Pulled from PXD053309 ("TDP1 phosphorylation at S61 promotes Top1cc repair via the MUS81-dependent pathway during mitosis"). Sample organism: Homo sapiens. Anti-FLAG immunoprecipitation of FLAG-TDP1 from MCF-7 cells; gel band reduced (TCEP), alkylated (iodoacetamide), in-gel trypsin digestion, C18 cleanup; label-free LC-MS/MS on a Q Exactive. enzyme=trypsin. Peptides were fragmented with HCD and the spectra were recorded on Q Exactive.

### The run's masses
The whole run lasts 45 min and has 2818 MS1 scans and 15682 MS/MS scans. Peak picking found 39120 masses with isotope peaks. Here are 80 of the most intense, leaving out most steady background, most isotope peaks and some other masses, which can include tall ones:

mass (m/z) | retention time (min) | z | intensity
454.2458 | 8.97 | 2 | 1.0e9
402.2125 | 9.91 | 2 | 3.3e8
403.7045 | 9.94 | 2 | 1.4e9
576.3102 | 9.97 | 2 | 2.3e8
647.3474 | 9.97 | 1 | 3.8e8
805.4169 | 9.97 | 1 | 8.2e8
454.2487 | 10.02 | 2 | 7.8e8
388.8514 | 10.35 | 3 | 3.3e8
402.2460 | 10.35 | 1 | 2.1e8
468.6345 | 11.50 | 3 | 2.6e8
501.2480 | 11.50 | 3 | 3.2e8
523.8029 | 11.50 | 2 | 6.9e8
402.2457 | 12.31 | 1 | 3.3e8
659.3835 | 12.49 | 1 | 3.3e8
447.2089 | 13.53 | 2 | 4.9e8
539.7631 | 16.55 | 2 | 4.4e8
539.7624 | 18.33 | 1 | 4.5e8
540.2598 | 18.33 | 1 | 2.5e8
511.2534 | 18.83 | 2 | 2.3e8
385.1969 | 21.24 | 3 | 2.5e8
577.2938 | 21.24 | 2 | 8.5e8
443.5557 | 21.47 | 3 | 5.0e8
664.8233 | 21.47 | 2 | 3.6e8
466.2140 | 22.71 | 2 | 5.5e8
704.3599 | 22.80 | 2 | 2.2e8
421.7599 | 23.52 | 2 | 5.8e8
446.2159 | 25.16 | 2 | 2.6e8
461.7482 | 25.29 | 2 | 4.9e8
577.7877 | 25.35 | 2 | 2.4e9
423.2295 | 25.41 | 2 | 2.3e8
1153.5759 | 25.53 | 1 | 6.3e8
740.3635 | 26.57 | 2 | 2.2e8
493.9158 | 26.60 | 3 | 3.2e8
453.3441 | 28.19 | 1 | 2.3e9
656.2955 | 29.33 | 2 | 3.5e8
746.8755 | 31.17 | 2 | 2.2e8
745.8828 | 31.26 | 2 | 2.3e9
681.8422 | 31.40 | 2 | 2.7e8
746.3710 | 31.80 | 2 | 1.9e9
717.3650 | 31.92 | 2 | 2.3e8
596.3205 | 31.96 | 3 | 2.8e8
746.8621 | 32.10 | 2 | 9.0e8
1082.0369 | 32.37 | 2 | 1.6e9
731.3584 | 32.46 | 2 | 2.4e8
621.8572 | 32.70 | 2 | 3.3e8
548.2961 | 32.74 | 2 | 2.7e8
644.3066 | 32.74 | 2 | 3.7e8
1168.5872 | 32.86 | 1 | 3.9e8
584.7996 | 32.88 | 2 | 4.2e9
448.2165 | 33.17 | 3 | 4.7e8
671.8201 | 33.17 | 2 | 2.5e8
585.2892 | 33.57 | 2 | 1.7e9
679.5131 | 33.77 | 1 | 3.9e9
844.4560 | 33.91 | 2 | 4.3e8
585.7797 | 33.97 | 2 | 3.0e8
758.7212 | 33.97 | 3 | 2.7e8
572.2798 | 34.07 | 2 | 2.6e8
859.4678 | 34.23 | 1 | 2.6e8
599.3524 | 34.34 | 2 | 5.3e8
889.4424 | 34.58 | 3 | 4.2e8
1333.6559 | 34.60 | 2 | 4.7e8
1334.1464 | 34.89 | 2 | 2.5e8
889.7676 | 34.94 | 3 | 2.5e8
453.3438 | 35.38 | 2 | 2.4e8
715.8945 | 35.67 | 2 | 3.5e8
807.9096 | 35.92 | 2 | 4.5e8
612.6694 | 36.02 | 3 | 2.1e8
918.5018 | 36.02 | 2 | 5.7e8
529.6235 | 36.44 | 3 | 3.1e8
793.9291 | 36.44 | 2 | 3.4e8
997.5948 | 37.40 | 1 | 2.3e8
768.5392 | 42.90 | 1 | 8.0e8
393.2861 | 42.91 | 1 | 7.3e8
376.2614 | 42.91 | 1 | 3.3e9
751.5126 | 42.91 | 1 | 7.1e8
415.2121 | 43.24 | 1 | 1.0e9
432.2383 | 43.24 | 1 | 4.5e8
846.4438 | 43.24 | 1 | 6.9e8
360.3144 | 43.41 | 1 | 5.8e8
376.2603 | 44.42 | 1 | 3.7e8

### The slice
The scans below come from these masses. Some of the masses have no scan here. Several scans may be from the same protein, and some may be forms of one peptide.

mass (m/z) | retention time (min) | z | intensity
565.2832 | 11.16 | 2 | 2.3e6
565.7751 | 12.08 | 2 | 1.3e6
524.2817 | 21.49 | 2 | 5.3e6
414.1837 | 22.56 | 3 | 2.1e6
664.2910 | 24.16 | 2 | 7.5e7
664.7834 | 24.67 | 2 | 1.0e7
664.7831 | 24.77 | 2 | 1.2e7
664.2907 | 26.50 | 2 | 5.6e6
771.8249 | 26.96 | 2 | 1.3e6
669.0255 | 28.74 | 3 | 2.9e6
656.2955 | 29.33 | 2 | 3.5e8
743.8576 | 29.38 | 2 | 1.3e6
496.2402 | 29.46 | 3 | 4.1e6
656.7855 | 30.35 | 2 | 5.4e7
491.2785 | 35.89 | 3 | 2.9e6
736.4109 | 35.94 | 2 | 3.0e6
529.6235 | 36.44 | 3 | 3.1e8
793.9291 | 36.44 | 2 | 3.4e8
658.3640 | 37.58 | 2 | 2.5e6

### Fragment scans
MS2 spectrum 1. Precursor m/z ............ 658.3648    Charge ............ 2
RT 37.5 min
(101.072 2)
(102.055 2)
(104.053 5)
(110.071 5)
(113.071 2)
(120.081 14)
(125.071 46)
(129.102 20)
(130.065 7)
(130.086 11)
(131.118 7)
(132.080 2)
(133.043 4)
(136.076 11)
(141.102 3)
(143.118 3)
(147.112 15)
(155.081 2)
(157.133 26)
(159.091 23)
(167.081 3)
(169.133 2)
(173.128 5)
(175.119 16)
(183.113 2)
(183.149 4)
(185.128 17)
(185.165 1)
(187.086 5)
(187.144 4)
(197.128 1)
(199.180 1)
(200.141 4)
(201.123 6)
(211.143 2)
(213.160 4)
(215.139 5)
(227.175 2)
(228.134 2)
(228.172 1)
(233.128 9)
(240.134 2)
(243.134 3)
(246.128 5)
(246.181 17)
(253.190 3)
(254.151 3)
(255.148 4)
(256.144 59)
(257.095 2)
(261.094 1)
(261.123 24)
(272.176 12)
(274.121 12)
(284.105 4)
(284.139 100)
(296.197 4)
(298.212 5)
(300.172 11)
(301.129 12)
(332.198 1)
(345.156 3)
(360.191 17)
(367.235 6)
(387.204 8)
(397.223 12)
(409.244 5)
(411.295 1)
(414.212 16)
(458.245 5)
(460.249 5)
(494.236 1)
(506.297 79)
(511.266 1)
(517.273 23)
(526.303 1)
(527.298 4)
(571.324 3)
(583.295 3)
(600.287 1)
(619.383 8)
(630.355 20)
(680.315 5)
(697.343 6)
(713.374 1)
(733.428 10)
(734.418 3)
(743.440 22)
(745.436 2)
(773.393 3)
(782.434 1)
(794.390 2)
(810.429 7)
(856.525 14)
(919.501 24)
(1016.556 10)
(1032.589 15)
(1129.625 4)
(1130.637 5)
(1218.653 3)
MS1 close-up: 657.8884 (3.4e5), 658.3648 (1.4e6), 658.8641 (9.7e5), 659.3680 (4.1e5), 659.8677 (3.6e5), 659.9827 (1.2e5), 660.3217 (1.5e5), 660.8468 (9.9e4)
What each peak is: {"y1": 147.112, "y2": 246.181, "y3": 409.244, "y4": 506.297, "y5": 619.383, "y6": 733.428, "y7": 919.501, "y7²⁺": 460.249, "y8": 1032.589, "y9": 1218.653, "b2": 284.139, "b3": 397.223, "b4": 583.295, "b5": 697.343, "b6": 810.429, "y1-H2O": 129.102, "y1-NH3": 130.086, "y2-H2O": 228.172, "b5-NH3": 680.315, "a2": 256.144, "a6": 782.434, "int IP-CO": 183.149, "int NI-CO": 200.141, "int IP": 211.143, "int NI": 228.134, "int PY-CO": 233.128, "int PY": 261.123, "int WI-CO": 272.176, "int WI": 300.172, "int WN": 301.129, "int PYV": 360.191, "int IWN": 414.212, "int WNIP": 511.266, "int IWNI": 527.298, "immonium Y": 136.076, "immonium W": 159.091}
Ranking:
* PWIWNIPYVK - 0.99

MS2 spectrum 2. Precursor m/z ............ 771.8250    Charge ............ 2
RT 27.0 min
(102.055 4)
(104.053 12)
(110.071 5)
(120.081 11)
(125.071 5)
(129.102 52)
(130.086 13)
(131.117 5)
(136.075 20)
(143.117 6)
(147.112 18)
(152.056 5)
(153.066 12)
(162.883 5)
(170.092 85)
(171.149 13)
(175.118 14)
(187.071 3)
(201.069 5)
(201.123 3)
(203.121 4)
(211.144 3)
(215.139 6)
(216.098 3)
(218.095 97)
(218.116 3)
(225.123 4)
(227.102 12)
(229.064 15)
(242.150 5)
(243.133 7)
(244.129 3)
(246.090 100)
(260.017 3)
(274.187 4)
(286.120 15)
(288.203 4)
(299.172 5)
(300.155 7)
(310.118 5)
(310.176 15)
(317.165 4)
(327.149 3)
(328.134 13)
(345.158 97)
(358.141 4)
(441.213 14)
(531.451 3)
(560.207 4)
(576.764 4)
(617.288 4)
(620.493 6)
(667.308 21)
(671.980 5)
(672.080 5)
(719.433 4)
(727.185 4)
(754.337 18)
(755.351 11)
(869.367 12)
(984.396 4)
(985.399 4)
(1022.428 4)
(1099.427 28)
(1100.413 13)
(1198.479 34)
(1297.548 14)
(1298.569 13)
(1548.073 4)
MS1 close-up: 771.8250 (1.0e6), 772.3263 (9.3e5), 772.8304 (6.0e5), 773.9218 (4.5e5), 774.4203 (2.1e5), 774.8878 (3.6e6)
What each peak is: {"y1": 147.112, "y2": 310.176, "y3": 441.213, "y5": 667.308, "y6": 754.337, "y7": 869.367, "y8": 984.396, "y9": 1099.427, "y10": 1198.479, "y11": 1297.548, "b2": 246.090, "b3": 345.158, "y1-H2O": 129.102, "y1-NH3": 130.086, "b2-NH3": 229.064, "b3-H2O": 327.149, "b3-NH3": 328.134, "a2": 218.095, "a3": 317.165, "int PE": 227.102, "int PEM": 358.141, "immonium E": 102.055, "immonium M": 104.053, "immonium Y": 136.075, "y8 iso1": 985.399}
Ranking:
* NMVVDDDSPEMYK - 0.99

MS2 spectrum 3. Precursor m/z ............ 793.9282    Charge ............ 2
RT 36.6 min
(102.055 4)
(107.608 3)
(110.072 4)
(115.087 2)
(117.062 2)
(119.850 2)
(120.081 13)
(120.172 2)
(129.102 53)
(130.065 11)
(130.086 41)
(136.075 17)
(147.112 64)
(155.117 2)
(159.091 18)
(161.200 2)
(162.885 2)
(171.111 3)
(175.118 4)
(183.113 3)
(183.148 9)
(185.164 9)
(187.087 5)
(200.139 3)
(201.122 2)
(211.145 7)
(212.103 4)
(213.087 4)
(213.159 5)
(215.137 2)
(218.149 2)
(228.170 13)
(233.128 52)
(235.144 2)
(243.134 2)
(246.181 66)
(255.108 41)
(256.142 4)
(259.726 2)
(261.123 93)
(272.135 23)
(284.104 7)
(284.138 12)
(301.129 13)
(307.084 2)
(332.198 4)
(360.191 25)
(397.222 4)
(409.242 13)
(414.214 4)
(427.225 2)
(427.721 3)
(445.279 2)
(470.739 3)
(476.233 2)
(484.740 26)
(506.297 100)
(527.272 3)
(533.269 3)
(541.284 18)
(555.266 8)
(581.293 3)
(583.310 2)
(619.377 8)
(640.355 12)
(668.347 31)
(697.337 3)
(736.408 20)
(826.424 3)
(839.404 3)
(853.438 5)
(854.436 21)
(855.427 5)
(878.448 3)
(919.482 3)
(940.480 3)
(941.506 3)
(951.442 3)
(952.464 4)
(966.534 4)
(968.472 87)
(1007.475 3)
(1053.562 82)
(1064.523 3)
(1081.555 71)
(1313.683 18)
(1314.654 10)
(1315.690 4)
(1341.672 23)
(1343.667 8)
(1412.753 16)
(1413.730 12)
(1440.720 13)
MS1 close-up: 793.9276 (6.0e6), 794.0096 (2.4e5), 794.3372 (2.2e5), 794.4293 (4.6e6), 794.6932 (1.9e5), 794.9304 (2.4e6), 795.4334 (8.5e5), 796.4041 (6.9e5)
Against scan 1, the neutral mass is about 271.13 Da heavier. Recurring here: scan 1's y1, y2, y3, y4 and y5. Shifted by that mass: that scan's b2 to 555.266 (b4 here), b3 to 668.347 (b5 here), b4 to 854.436 (b6 here), b5 to 968.472 (b7 here), b6 to 1081.555 (b8 here).
What each peak is: {"y1": 147.112, "y2": 246.181, "y3": 409.242, "y4": 506.297, "y5": 619.377, "y11²⁺": 736.408, "b2": 272.135, "b4": 555.266, "b5": 668.347, "b6": 854.436, "b6²⁺": 427.721, "b7": 968.472, "b7²⁺": 484.740, "b8": 1081.555, "b8²⁺": 541.284, "b10": 1341.672, "y1-H2O": 129.102, "y1-NH3": 130.086, "y2-H2O": 228.170, "b2-NH3": 255.108, "b7-NH3": 951.442, "b8-NH3": 1064.523, "b9-NH3²⁺": 581.293, "a4": 527.272, "a5": 640.355, "a7": 940.480, "a8": 1053.562, "a10": 1313.683, "int IP-CO": 183.148, "int IP": 211.145, "int PY-CO": 233.128, "int PW-CO": 256.142, "int PY": 261.123, "int PW": 284.138, "int WN": 301.129, "int PYV": 360.191, "int PWI": 397.222, "int IWN": 414.214, "immonium Y": 136.075, "immonium W": 159.091}
Ranking:
* DRPWIWNIPYVK - 0.99

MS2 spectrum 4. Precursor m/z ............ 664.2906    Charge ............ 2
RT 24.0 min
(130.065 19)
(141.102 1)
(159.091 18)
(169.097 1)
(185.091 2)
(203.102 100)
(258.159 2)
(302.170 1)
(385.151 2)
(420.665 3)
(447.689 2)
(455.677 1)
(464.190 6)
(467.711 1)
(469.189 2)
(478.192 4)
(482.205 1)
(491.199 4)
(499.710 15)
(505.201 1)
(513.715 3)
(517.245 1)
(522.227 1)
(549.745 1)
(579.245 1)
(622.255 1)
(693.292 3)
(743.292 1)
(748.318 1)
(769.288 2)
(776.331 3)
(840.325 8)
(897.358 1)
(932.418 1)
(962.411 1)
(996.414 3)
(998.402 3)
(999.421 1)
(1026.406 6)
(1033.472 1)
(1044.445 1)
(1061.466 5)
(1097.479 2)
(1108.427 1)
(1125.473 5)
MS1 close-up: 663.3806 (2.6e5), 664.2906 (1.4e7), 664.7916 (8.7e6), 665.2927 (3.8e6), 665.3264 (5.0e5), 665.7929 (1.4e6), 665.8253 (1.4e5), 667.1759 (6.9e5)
What each peak is: {"y2": 203.102, "y3": 302.170, "y9": 1044.445, "b2": 169.097, "b5": 522.227, "b6": 579.245, "b7": 693.292, "b8": 840.325, "b8²⁺": 420.665, "b9": 1026.406, "b10": 1125.473, "y2-H2O": 185.091, "b8-CH4SO": 776.331, "b9-CH4SO": 962.411, "a2": 141.102, "a10": 1097.479, "int PDTHGN": 622.255, "immonium W": 159.091}
Ranking:
* APDTHGNM[Oxidation]WVPS - 0.99

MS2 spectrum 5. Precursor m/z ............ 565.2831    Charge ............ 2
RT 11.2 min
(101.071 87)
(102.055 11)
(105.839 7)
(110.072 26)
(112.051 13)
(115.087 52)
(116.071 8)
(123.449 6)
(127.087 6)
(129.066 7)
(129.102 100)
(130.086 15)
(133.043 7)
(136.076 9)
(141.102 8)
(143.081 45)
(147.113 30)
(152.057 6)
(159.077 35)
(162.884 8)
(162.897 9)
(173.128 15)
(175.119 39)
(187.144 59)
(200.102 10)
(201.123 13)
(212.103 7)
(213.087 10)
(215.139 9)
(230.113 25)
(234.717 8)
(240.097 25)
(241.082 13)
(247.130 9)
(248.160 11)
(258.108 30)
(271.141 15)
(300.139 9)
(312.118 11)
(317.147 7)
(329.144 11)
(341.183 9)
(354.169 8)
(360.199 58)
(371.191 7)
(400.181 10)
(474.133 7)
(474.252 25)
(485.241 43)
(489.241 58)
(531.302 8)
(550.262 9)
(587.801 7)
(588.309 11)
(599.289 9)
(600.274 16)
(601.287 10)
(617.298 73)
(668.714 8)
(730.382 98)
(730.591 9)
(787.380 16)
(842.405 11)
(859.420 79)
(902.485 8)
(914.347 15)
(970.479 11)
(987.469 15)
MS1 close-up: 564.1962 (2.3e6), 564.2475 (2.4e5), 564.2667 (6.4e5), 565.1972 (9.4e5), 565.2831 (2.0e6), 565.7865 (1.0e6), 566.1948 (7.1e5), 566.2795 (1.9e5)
What each peak is: {"y1": 175.119, "y3": 360.199, "y4": 489.241, "y5": 617.298, "y6": 730.382, "y7": 859.420, "b2": 143.081, "b3": 271.141, "b4": 400.181, "y5-H2O": 599.289, "y5-NH3": 600.274, "y7-NH3": 842.405, "y8-H2O²⁺": 485.241, "a2": 115.087, "int AQ": 200.102, "int QE-CO": 230.113, "int QE-H2O": 240.097, "int QE": 258.108, "int AQE": 329.144, "int QEL": 371.191, "immonium Q": 101.071, "immonium E": 102.055}
Ranking:
* AAQELQEGQR - 0.99

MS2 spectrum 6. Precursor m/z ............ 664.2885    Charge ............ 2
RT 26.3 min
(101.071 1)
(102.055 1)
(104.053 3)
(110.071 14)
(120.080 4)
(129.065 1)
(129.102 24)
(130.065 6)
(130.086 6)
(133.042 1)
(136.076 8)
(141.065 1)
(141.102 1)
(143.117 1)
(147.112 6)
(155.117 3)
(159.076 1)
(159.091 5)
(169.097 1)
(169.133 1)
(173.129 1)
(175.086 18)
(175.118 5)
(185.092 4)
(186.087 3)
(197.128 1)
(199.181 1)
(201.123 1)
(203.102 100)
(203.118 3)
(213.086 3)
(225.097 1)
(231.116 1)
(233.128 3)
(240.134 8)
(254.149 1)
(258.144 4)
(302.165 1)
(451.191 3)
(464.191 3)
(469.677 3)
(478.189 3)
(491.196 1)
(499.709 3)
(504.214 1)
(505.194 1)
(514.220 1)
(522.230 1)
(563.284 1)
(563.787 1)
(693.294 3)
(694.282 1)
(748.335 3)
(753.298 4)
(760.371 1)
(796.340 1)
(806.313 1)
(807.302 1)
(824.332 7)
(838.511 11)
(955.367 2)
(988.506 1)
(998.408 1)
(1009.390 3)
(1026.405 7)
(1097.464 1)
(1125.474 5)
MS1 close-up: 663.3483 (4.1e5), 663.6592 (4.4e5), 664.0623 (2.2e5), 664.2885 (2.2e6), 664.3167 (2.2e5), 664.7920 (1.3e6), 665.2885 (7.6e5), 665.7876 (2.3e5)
Same precursor as scan 4, but 2 min later. A modification may sit on another residue here, which would move the fragments between the two sites. The peaks in common include that scan's b2, b5, b7, b9, b10 and y2.
What each peak is: {"y2": 203.102, "b2": 169.097, "b5": 522.230, "b7": 693.294, "b8": 824.332, "b9": 1026.405, "b10": 1125.474, "y2-H2O": 185.092, "y9-NH3²⁺": 514.220, "b5-H2O": 504.214, "b8-NH3": 807.302, "b9-NH3": 1009.390, "b9-NH3²⁺": 505.194, "a2": 141.102, "a8": 796.340, "a9": 998.408, "int VP-CO": 169.133, "int VP": 197.128, "int PD": 213.086, "int PDTH": 451.191, "immonium M": 104.053, "immonium H": 110.071, "immonium W": 159.091}
Ranking:
* APDTHGNMW[Oxidation]VPS - 0.90
* APDTHGNM[Oxidation]WVPS - 0.05

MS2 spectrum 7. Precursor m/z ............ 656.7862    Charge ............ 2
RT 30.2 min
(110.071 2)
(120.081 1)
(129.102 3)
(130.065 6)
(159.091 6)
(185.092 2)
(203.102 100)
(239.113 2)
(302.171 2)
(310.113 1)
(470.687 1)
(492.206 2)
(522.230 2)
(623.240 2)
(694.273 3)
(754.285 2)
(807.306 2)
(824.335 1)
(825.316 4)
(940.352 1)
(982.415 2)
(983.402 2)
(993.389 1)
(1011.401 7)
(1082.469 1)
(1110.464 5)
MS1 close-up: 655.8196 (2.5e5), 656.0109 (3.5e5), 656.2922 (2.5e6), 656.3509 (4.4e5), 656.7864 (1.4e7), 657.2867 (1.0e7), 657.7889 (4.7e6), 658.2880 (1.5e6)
Compared with scan 6, this peptide measures about 15.00 Da lighter. Shared peaks include scan 6's b5 and y2. Moved by the same mass: that scan's b9 to 1011.401, b10 to 1110.464.
What each peak is: {"y2": 203.102, "y3": 302.171, "b5": 522.230, "b7": 694.273, "b8": 825.316, "b9": 1011.401, "b10": 1110.464, "y2-H2O": 185.092, "b8-H2O": 807.306, "b9-H2O": 993.389, "a9": 983.402, "a10": 1082.469, "int TH": 239.113, "int HGN[Deamidated]": 310.113, "int PDTHGN[Deamidated]": 623.240, "immonium H": 110.071, "immonium W": 159.091}
Ranking:
* APDTHGN[Deamidated]MWVPS - 0.85

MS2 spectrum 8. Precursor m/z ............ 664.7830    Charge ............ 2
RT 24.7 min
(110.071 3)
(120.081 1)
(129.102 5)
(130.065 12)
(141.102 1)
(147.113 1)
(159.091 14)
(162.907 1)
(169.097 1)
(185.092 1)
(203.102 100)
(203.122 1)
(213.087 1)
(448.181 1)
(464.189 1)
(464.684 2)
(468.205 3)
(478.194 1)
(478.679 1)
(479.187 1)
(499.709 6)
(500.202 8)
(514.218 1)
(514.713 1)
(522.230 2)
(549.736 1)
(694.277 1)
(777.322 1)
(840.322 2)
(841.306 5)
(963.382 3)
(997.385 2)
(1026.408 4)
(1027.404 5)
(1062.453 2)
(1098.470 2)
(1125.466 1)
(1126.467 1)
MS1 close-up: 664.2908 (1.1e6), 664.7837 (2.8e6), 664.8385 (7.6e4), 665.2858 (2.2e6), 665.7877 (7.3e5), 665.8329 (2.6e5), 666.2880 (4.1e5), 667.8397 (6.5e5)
Against scan 4, this peptide measures about 0.98 Da heavier. Shared peaks include that scan's b2, b5 and y2. Shifted by that mass: scan 4's b7 to 694.277, b8 to 841.306, b9 to 1027.404, b10 to 1126.467.
What each peak is: {"y2": 203.102, "b2": 169.097, "b5": 522.230, "b7": 694.277, "b8": 841.306, "b9": 1027.404, "b10": 1126.467, "y2-H2O": 185.092, "y8-NH3²⁺": 464.189, "y9-H2O²⁺": 514.218, "y9-NH3²⁺": 514.713, "a2": 141.102, "a10": 1098.470, "int PD": 213.087, "immonium H": 110.071, "immonium W": 159.091}
Ranking:
* APDTHGN[Deamidated]M[Oxidation]WVPS - 0.95

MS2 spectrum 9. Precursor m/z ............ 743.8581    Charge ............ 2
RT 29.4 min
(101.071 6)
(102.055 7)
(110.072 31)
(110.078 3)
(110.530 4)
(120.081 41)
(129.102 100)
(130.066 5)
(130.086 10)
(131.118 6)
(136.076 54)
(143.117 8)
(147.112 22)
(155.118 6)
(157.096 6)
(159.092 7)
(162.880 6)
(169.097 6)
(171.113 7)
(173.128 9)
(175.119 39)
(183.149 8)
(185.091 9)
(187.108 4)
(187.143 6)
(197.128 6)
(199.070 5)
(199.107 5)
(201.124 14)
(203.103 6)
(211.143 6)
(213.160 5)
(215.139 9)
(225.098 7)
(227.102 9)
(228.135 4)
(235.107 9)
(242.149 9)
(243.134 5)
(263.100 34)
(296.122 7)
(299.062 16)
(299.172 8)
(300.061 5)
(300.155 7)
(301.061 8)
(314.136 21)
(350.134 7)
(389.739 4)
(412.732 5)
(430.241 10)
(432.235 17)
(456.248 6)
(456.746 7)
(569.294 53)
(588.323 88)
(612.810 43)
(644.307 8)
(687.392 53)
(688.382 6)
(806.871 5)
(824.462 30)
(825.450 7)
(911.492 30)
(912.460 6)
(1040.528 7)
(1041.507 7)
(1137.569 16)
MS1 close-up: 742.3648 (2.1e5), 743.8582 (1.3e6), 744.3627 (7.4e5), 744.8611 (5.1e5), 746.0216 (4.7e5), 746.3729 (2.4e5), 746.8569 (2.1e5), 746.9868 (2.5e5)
What each peak is: {"y1": 175.119, "y3": 432.235, "y5": 588.323, "y6": 687.392, "y7": 824.462, "y7²⁺": 412.732, "y8": 911.492, "y8²⁺": 456.248, "y9": 1040.528, "y10": 1137.569, "y10²⁺": 569.294, "y11²⁺": 612.810, "b2": 263.100, "b3": 350.134, "a2": 235.107, "int VG-CO": 129.102, "int VA-CO": 143.117, "int VG": 157.096, "int VA": 171.113, "int SP": 185.091, "int PE-CO": 199.107, "int SH": 225.098, "int PE": 227.102, "int GVA": 228.135, "int SPE-H2O": 296.122, "int SPE": 314.136, "immonium E": 102.055, "immonium H": 110.072, "immonium F": 120.081, "immonium W": 159.092}
Ranking:
* FDSPESHVGVAWR - 0.99

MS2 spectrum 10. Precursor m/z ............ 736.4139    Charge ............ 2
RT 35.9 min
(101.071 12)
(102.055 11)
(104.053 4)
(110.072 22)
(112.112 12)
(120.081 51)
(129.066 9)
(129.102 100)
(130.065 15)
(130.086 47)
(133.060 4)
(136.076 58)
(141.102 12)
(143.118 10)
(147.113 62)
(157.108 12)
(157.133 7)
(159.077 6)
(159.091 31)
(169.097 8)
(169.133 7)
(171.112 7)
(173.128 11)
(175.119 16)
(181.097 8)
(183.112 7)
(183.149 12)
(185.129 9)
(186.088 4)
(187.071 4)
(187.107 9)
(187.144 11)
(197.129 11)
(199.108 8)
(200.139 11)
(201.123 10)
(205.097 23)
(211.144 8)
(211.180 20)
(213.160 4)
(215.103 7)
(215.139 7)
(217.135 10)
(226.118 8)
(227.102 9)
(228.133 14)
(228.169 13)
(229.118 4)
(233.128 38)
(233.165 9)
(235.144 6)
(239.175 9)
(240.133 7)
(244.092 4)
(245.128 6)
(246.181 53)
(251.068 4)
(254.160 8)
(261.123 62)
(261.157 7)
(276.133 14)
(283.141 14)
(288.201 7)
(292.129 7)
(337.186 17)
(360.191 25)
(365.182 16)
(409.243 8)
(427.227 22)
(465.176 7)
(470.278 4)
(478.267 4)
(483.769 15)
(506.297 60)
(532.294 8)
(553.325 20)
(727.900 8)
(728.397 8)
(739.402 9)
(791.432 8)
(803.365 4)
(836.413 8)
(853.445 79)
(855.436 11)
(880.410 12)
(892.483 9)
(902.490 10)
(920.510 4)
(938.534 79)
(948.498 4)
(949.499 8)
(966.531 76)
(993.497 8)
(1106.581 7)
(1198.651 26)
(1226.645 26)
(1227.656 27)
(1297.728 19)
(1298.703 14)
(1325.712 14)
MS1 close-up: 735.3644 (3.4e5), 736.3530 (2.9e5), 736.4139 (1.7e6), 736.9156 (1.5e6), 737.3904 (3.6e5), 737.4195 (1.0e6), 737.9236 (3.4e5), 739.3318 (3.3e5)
Against scan 3, this peptide measures about 115.03 Da lighter. The peaks in common include that scan's y1, y2, y3 and y4. Moved by the same mass, divided by the ion's charge: that scan's b5 to 553.325 (b4 here), b6 to 739.402 (b5 here), b7 to 853.445 (b6 here), b7²⁺ to 427.227 (b6²⁺ here), b8 to 966.531 (b7 here).
What each peak is: {"y1": 147.113, "y2": 246.181, "y3": 409.243, "y4": 506.297, "b2": 254.160, "b4": 553.325, "b5": 739.402, "b6": 853.445, "b6²⁺": 427.227, "b7": 966.531, "b7²⁺": 483.769, "b8²⁺": 532.294, "b9": 1226.645, "b10": 1325.712, "y1-H2O": 129.102, "y1-NH3": 130.086, "y2-H2O": 228.169, "y10-NH3": 1298.703, "b6-NH3": 836.413, "b7-NH3": 949.499, "a7": 938.534, "a9": 1198.651, "parent-NH3²⁺": 727.900, "int PYV": 360.191, "immonium Y": 136.076, "immonium W": 159.091, "parent-NH3²⁺ iso1": 728.397, "b9 iso1": 1227.656}
Ranking:
* RPWIWNIPYVK - 0.99

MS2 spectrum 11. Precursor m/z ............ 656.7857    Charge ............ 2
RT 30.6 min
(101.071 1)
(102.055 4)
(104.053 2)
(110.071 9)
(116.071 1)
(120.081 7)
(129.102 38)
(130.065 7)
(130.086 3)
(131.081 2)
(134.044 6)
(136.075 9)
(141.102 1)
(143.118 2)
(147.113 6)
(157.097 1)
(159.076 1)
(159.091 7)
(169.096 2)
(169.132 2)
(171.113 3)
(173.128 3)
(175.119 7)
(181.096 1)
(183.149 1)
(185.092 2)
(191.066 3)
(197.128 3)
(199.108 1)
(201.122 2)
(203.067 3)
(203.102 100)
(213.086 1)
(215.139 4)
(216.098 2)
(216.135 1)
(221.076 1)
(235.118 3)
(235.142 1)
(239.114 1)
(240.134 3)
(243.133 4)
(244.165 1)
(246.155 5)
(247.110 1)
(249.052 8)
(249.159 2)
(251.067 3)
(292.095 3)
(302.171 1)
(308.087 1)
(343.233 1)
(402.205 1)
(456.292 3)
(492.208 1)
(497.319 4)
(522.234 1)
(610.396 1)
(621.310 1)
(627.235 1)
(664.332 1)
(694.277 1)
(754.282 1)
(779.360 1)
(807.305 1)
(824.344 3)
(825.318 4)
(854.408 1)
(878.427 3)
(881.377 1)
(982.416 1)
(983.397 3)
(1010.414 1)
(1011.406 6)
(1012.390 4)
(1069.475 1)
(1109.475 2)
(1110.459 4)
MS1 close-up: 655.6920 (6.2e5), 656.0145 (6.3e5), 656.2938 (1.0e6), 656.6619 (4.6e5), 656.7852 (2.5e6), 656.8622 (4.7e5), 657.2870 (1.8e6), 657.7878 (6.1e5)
Same precursor as scan 7 and at about the same time. Shared peaks include that scan's b5, b7, b8, b9, b10, y2 and y3.
What each peak is: {"y2": 203.102, "y3": 302.171, "b2": 169.096, "b5": 522.234, "b7": 694.277, "b8": 825.318, "b9": 1011.406, "b10": 1110.459, "y2-H2O": 185.092, "b8-H2O": 807.305, "a2": 141.102, "a9": 983.397, "int VP-CO": 169.132, "int VP": 197.128, "int PD": 213.086, "int TH": 239.114, "immonium M": 104.053, "immonium H": 110.071, "immonium W": 159.091}
Ranking:
* APDTHGN[Deamidated]MWVPS - 0.95

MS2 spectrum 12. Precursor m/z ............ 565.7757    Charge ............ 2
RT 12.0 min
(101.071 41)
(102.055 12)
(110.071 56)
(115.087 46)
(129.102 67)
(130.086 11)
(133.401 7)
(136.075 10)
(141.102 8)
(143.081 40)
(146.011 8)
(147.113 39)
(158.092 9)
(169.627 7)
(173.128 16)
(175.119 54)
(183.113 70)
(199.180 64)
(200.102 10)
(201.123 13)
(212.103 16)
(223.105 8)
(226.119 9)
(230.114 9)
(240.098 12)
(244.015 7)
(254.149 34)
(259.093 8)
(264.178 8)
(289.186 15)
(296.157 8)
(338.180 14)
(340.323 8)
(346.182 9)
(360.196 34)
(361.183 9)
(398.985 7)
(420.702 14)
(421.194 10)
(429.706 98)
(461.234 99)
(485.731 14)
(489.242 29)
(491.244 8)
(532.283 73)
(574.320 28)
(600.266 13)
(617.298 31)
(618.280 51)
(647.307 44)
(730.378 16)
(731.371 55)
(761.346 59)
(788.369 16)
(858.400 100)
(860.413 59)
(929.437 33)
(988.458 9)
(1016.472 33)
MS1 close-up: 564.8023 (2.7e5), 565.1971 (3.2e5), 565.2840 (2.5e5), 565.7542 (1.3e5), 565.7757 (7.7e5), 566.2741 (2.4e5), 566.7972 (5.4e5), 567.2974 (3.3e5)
Compared with scan 5, this peptide measures about 0.99 Da heavier. Recurring here: that scan's b2, y1, y3 and y4. Moved by the same mass: that scan's y5 to 618.280, y6 to 731.371, y7 to 860.413.
What each peak is: {"y1": 175.119, "y3": 360.196, "y4": 489.242, "y5": 618.280, "y6": 731.371, "y7": 860.413, "y8": 988.458, "b2": 143.081, "y1-NH3": 158.092, "y5-H2O": 600.266, "y8-H2O²⁺": 485.731, "a2": 115.087, "immonium Q": 101.071, "immonium E": 102.055}
Ranking:
* AAQELQ[Deamidated]EGQR - 0.95

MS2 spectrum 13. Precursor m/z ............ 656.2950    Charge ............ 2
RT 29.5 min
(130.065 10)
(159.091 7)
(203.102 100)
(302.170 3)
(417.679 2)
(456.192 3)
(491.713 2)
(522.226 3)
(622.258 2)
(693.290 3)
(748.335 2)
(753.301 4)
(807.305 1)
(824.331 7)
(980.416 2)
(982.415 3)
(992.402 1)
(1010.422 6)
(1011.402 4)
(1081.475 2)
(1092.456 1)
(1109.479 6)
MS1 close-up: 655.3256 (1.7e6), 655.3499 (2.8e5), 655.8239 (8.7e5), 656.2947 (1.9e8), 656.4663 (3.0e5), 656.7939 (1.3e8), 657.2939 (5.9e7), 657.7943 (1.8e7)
Compared with scan 11, the neutral mass is about 0.98 Da lighter. Shared peaks include scan 11's b5, y2 and y3. Shifted by that mass: that scan's b7 to 693.290, b8 to 824.331, b9 to 1010.422, b10 to 1109.479.
What each peak is: {"y2": 203.102, "y3": 302.170, "b5": 522.226, "b7": 693.290, "b8": 824.331, "b9": 1010.422, "b10": 1109.479, "b8-NH3": 807.305, "b9-H2O": 992.402, "b10-NH3": 1092.456, "a9": 982.415, "int PDTHGN": 622.258, "immonium W": 159.091}
Ranking:
* APDTHGNMWVPS - 0.90

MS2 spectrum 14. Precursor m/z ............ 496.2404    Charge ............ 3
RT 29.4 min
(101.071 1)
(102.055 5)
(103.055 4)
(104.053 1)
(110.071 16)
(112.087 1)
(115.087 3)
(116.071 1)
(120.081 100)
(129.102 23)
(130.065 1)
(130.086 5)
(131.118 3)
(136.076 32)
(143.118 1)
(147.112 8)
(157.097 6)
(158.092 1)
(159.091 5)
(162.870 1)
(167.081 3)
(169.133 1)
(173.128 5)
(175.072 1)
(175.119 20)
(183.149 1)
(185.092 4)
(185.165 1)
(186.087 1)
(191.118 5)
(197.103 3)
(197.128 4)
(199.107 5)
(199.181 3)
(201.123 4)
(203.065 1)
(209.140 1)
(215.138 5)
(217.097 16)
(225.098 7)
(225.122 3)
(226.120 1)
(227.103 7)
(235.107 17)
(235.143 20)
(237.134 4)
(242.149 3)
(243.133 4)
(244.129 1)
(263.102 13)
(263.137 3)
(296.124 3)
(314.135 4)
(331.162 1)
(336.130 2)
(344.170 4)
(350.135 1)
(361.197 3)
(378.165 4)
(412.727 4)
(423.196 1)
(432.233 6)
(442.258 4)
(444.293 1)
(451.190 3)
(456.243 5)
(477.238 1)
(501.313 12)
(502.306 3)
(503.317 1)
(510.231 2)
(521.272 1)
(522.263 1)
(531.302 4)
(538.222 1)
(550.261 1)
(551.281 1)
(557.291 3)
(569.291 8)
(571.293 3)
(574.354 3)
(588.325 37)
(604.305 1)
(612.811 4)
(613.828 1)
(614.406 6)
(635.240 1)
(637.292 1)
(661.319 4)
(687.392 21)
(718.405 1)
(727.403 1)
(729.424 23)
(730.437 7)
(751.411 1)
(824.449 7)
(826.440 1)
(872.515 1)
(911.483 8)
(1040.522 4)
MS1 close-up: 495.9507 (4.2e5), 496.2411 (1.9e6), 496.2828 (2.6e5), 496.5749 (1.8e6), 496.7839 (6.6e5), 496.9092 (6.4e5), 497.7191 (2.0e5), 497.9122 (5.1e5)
The same neutral mass as scan 9, at another charge and at about the same time. Recurring here: that scan's y6, y7, y7²⁺, y8, y8²⁺, y9, y10²⁺ and y11²⁺.
What each peak is: {"y1": 175.119, "y2": 361.197, "y3": 432.233, "y4": 531.302, "y5": 588.325, "y6": 687.392, "y7": 824.449, "y7²⁺": 412.727, "y8": 911.483, "y8²⁺": 456.243, "y9": 1040.522, "y10²⁺": 569.291, "y11²⁺": 612.811, "b2": 263.102, "b3": 350.135, "y1-NH3": 158.092, "y2-NH3": 344.170, "y5-NH3": 571.293, "y12-H2O²⁺": 661.319, "a2": 235.107, "int VG-CO": 129.102, "int VG": 157.097, "int SP-H2O": 167.081, "int DS-CO": 175.072, "int SP": 185.092, "int SH-CO": 197.103, "int PE-CO": 199.107, "int DS": 203.065, "int HV-CO": 209.140, "int SH": 225.098, "int PE": 227.103, "int HV": 237.134, "int SPE-H2O": 296.124, "int SPE": 314.135, "int PESH": 451.190, "int PESHV": 550.261, "immonium E": 102.055, "immonium H": 110.071, "immonium R-NH3": 112.087, "immonium F": 120.081, "immonium W": 159.091}
Ranking:
* FDSPESHVGVAWR - 0.99

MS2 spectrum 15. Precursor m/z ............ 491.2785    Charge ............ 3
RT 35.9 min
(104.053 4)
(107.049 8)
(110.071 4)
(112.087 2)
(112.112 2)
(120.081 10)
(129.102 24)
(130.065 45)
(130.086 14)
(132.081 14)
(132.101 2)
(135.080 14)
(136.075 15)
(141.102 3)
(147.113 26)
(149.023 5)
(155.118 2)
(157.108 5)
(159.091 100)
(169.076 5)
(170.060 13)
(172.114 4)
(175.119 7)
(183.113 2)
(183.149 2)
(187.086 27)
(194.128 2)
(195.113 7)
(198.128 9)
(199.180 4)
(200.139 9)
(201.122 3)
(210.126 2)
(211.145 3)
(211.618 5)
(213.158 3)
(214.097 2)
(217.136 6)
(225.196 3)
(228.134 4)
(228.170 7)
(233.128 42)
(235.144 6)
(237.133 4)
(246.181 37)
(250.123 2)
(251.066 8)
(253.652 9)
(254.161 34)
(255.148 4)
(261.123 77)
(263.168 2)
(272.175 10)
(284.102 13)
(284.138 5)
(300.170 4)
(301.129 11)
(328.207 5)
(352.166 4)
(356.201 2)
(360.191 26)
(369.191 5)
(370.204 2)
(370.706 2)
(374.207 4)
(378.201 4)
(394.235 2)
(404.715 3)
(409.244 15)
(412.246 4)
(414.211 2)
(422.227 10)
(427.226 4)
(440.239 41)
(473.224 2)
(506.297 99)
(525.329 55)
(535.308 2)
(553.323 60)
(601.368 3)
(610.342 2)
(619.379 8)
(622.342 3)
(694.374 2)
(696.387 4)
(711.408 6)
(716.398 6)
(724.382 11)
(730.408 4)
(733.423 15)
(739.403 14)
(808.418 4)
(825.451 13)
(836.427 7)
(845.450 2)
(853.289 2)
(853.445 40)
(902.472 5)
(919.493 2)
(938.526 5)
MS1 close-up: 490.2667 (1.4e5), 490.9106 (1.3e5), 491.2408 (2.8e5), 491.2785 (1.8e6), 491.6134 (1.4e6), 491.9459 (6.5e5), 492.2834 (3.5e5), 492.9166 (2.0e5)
The same neutral mass as scan 10, at another charge and at about the same time. Shared peaks include scan 10's b4, b5, b6, b6²⁺, y1, y2, y3 and y4.
What each peak is: {"y1": 147.113, "y2": 246.181, "y3": 409.244, "y4": 506.297, "y4²⁺": 253.652, "y5": 619.379, "y6": 733.423, "y7": 919.493, "b2": 254.161, "b3": 440.239, "b4": 553.323, "b5": 739.403, "b5²⁺": 370.204, "b6": 853.445, "b6²⁺": 427.226, "y1-H2O": 129.102, "y1-NH3": 130.086, "y2-H2O": 228.170, "y6-NH3": 716.398, "y7-NH3": 902.472, "b2-NH3": 237.133, "b3-H2O": 422.227, "b3-H2O²⁺": 211.618, "b4-H2O": 535.308, "a3": 412.246, "a4": 525.329, "a5": 711.408, "a6": 825.451, "int IP-CO": 183.149, "int NI-CO": 200.139, "int IP": 211.145, "int NI": 228.134, "int PY-CO": 233.128, "int PY": 261.123, "int WI-CO": 272.175, "int PW": 284.138, "int WI": 300.170, "int WN": 301.129, "int PYV": 360.191, "int IPY": 374.207, "int IWN": 414.211, "immonium R-NH3": 112.087, "immonium Y": 136.075, "immonium W": 159.091}
Ranking:
* RPWIWNIPYVK - 0.99

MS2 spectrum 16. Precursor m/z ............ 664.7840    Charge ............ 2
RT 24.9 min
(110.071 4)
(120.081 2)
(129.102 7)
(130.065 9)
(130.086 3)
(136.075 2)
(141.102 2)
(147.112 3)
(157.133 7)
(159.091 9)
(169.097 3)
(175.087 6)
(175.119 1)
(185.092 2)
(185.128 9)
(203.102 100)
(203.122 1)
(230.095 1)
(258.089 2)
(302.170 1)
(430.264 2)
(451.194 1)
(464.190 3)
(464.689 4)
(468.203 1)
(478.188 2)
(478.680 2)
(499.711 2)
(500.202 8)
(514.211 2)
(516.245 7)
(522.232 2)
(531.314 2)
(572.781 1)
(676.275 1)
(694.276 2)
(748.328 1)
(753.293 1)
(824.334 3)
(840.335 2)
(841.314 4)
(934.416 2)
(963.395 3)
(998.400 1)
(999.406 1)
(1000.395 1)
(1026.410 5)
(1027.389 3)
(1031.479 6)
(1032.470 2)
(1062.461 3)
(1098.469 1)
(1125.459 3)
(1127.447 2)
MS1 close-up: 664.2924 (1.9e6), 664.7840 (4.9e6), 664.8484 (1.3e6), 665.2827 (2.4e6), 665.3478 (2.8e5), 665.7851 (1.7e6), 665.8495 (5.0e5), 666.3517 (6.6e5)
The same precursor as scan 8 and at about the same time. The peaks in common include scan 8's b2, b5, b7, b8, b9 and y2.
What each peak is: {"y2": 203.102, "y3": 302.170, "b2": 169.097, "b5": 522.232, "b7": 694.276, "b8": 841.314, "b9": 1027.389, "y2-H2O": 185.092, "y8-NH3²⁺": 464.190, "y9-H2O²⁺": 514.211, "b7-H2O": 676.275, "b9-CH4SO": 963.395, "b10-CH4SO": 1062.461, "a2": 141.102, "int PDTH": 451.194, "immonium H": 110.071, "immonium W": 159.091}
Ranking:
* APDTHGN[Deamidated]M[Oxidation]WVPS - 0.95

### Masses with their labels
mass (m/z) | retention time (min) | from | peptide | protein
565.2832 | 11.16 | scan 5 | AAQELQEGQR | CBS
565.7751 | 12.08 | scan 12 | AAQELQ[Deamidated]EGQR | CBS
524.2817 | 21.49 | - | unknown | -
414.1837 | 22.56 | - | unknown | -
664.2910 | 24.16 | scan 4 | APDTHGNM[Oxidation]WVPS | TDP1
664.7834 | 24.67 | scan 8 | APDTHGN[Deamidated]M[Oxidation]WVPS | TDP1
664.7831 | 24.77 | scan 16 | APDTHGN[Deamidated]M[Oxidation]WVPS | TDP1
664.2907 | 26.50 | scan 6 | APDTHGNMW[Oxidation]VPS (site uncertain) | TDP1
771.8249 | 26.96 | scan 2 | NMVVDDDSPEMYK | NEXN
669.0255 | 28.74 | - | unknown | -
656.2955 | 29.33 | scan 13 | APDTHGNMWVPS | TDP1
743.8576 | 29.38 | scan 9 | FDSPESHVGVAWR | CBS
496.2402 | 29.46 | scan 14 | FDSPESHVGVAWR | CBS
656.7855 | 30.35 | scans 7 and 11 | APDTHGN[Deamidated]MWVPS | TDP1
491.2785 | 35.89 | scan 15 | RPWIWNIPYVK | TDP1
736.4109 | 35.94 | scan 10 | RPWIWNIPYVK | TDP1
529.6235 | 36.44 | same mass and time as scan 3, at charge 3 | DRPWIWNIPYVK | TDP1
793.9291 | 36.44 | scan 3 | DRPWIWNIPYVK | TDP1
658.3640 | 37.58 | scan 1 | PWIWNIPYVK | TDP1

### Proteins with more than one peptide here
- Scans 1, 3, 4, 6, 7, 8, 10, 11, 13, 15 and 16: 4 peptides of Tyrosyl-DNA phosphodiesterase 1 (TDP1, Q9NUW8). These scans cover residues 585-608 of its 608 residues.
- Scans 5, 9, 12 and 14: 2 peptides of Cystathionine beta-synthase (CBS, P35520). These scans cover residues 197-209 and 360-369 of its 551 residues.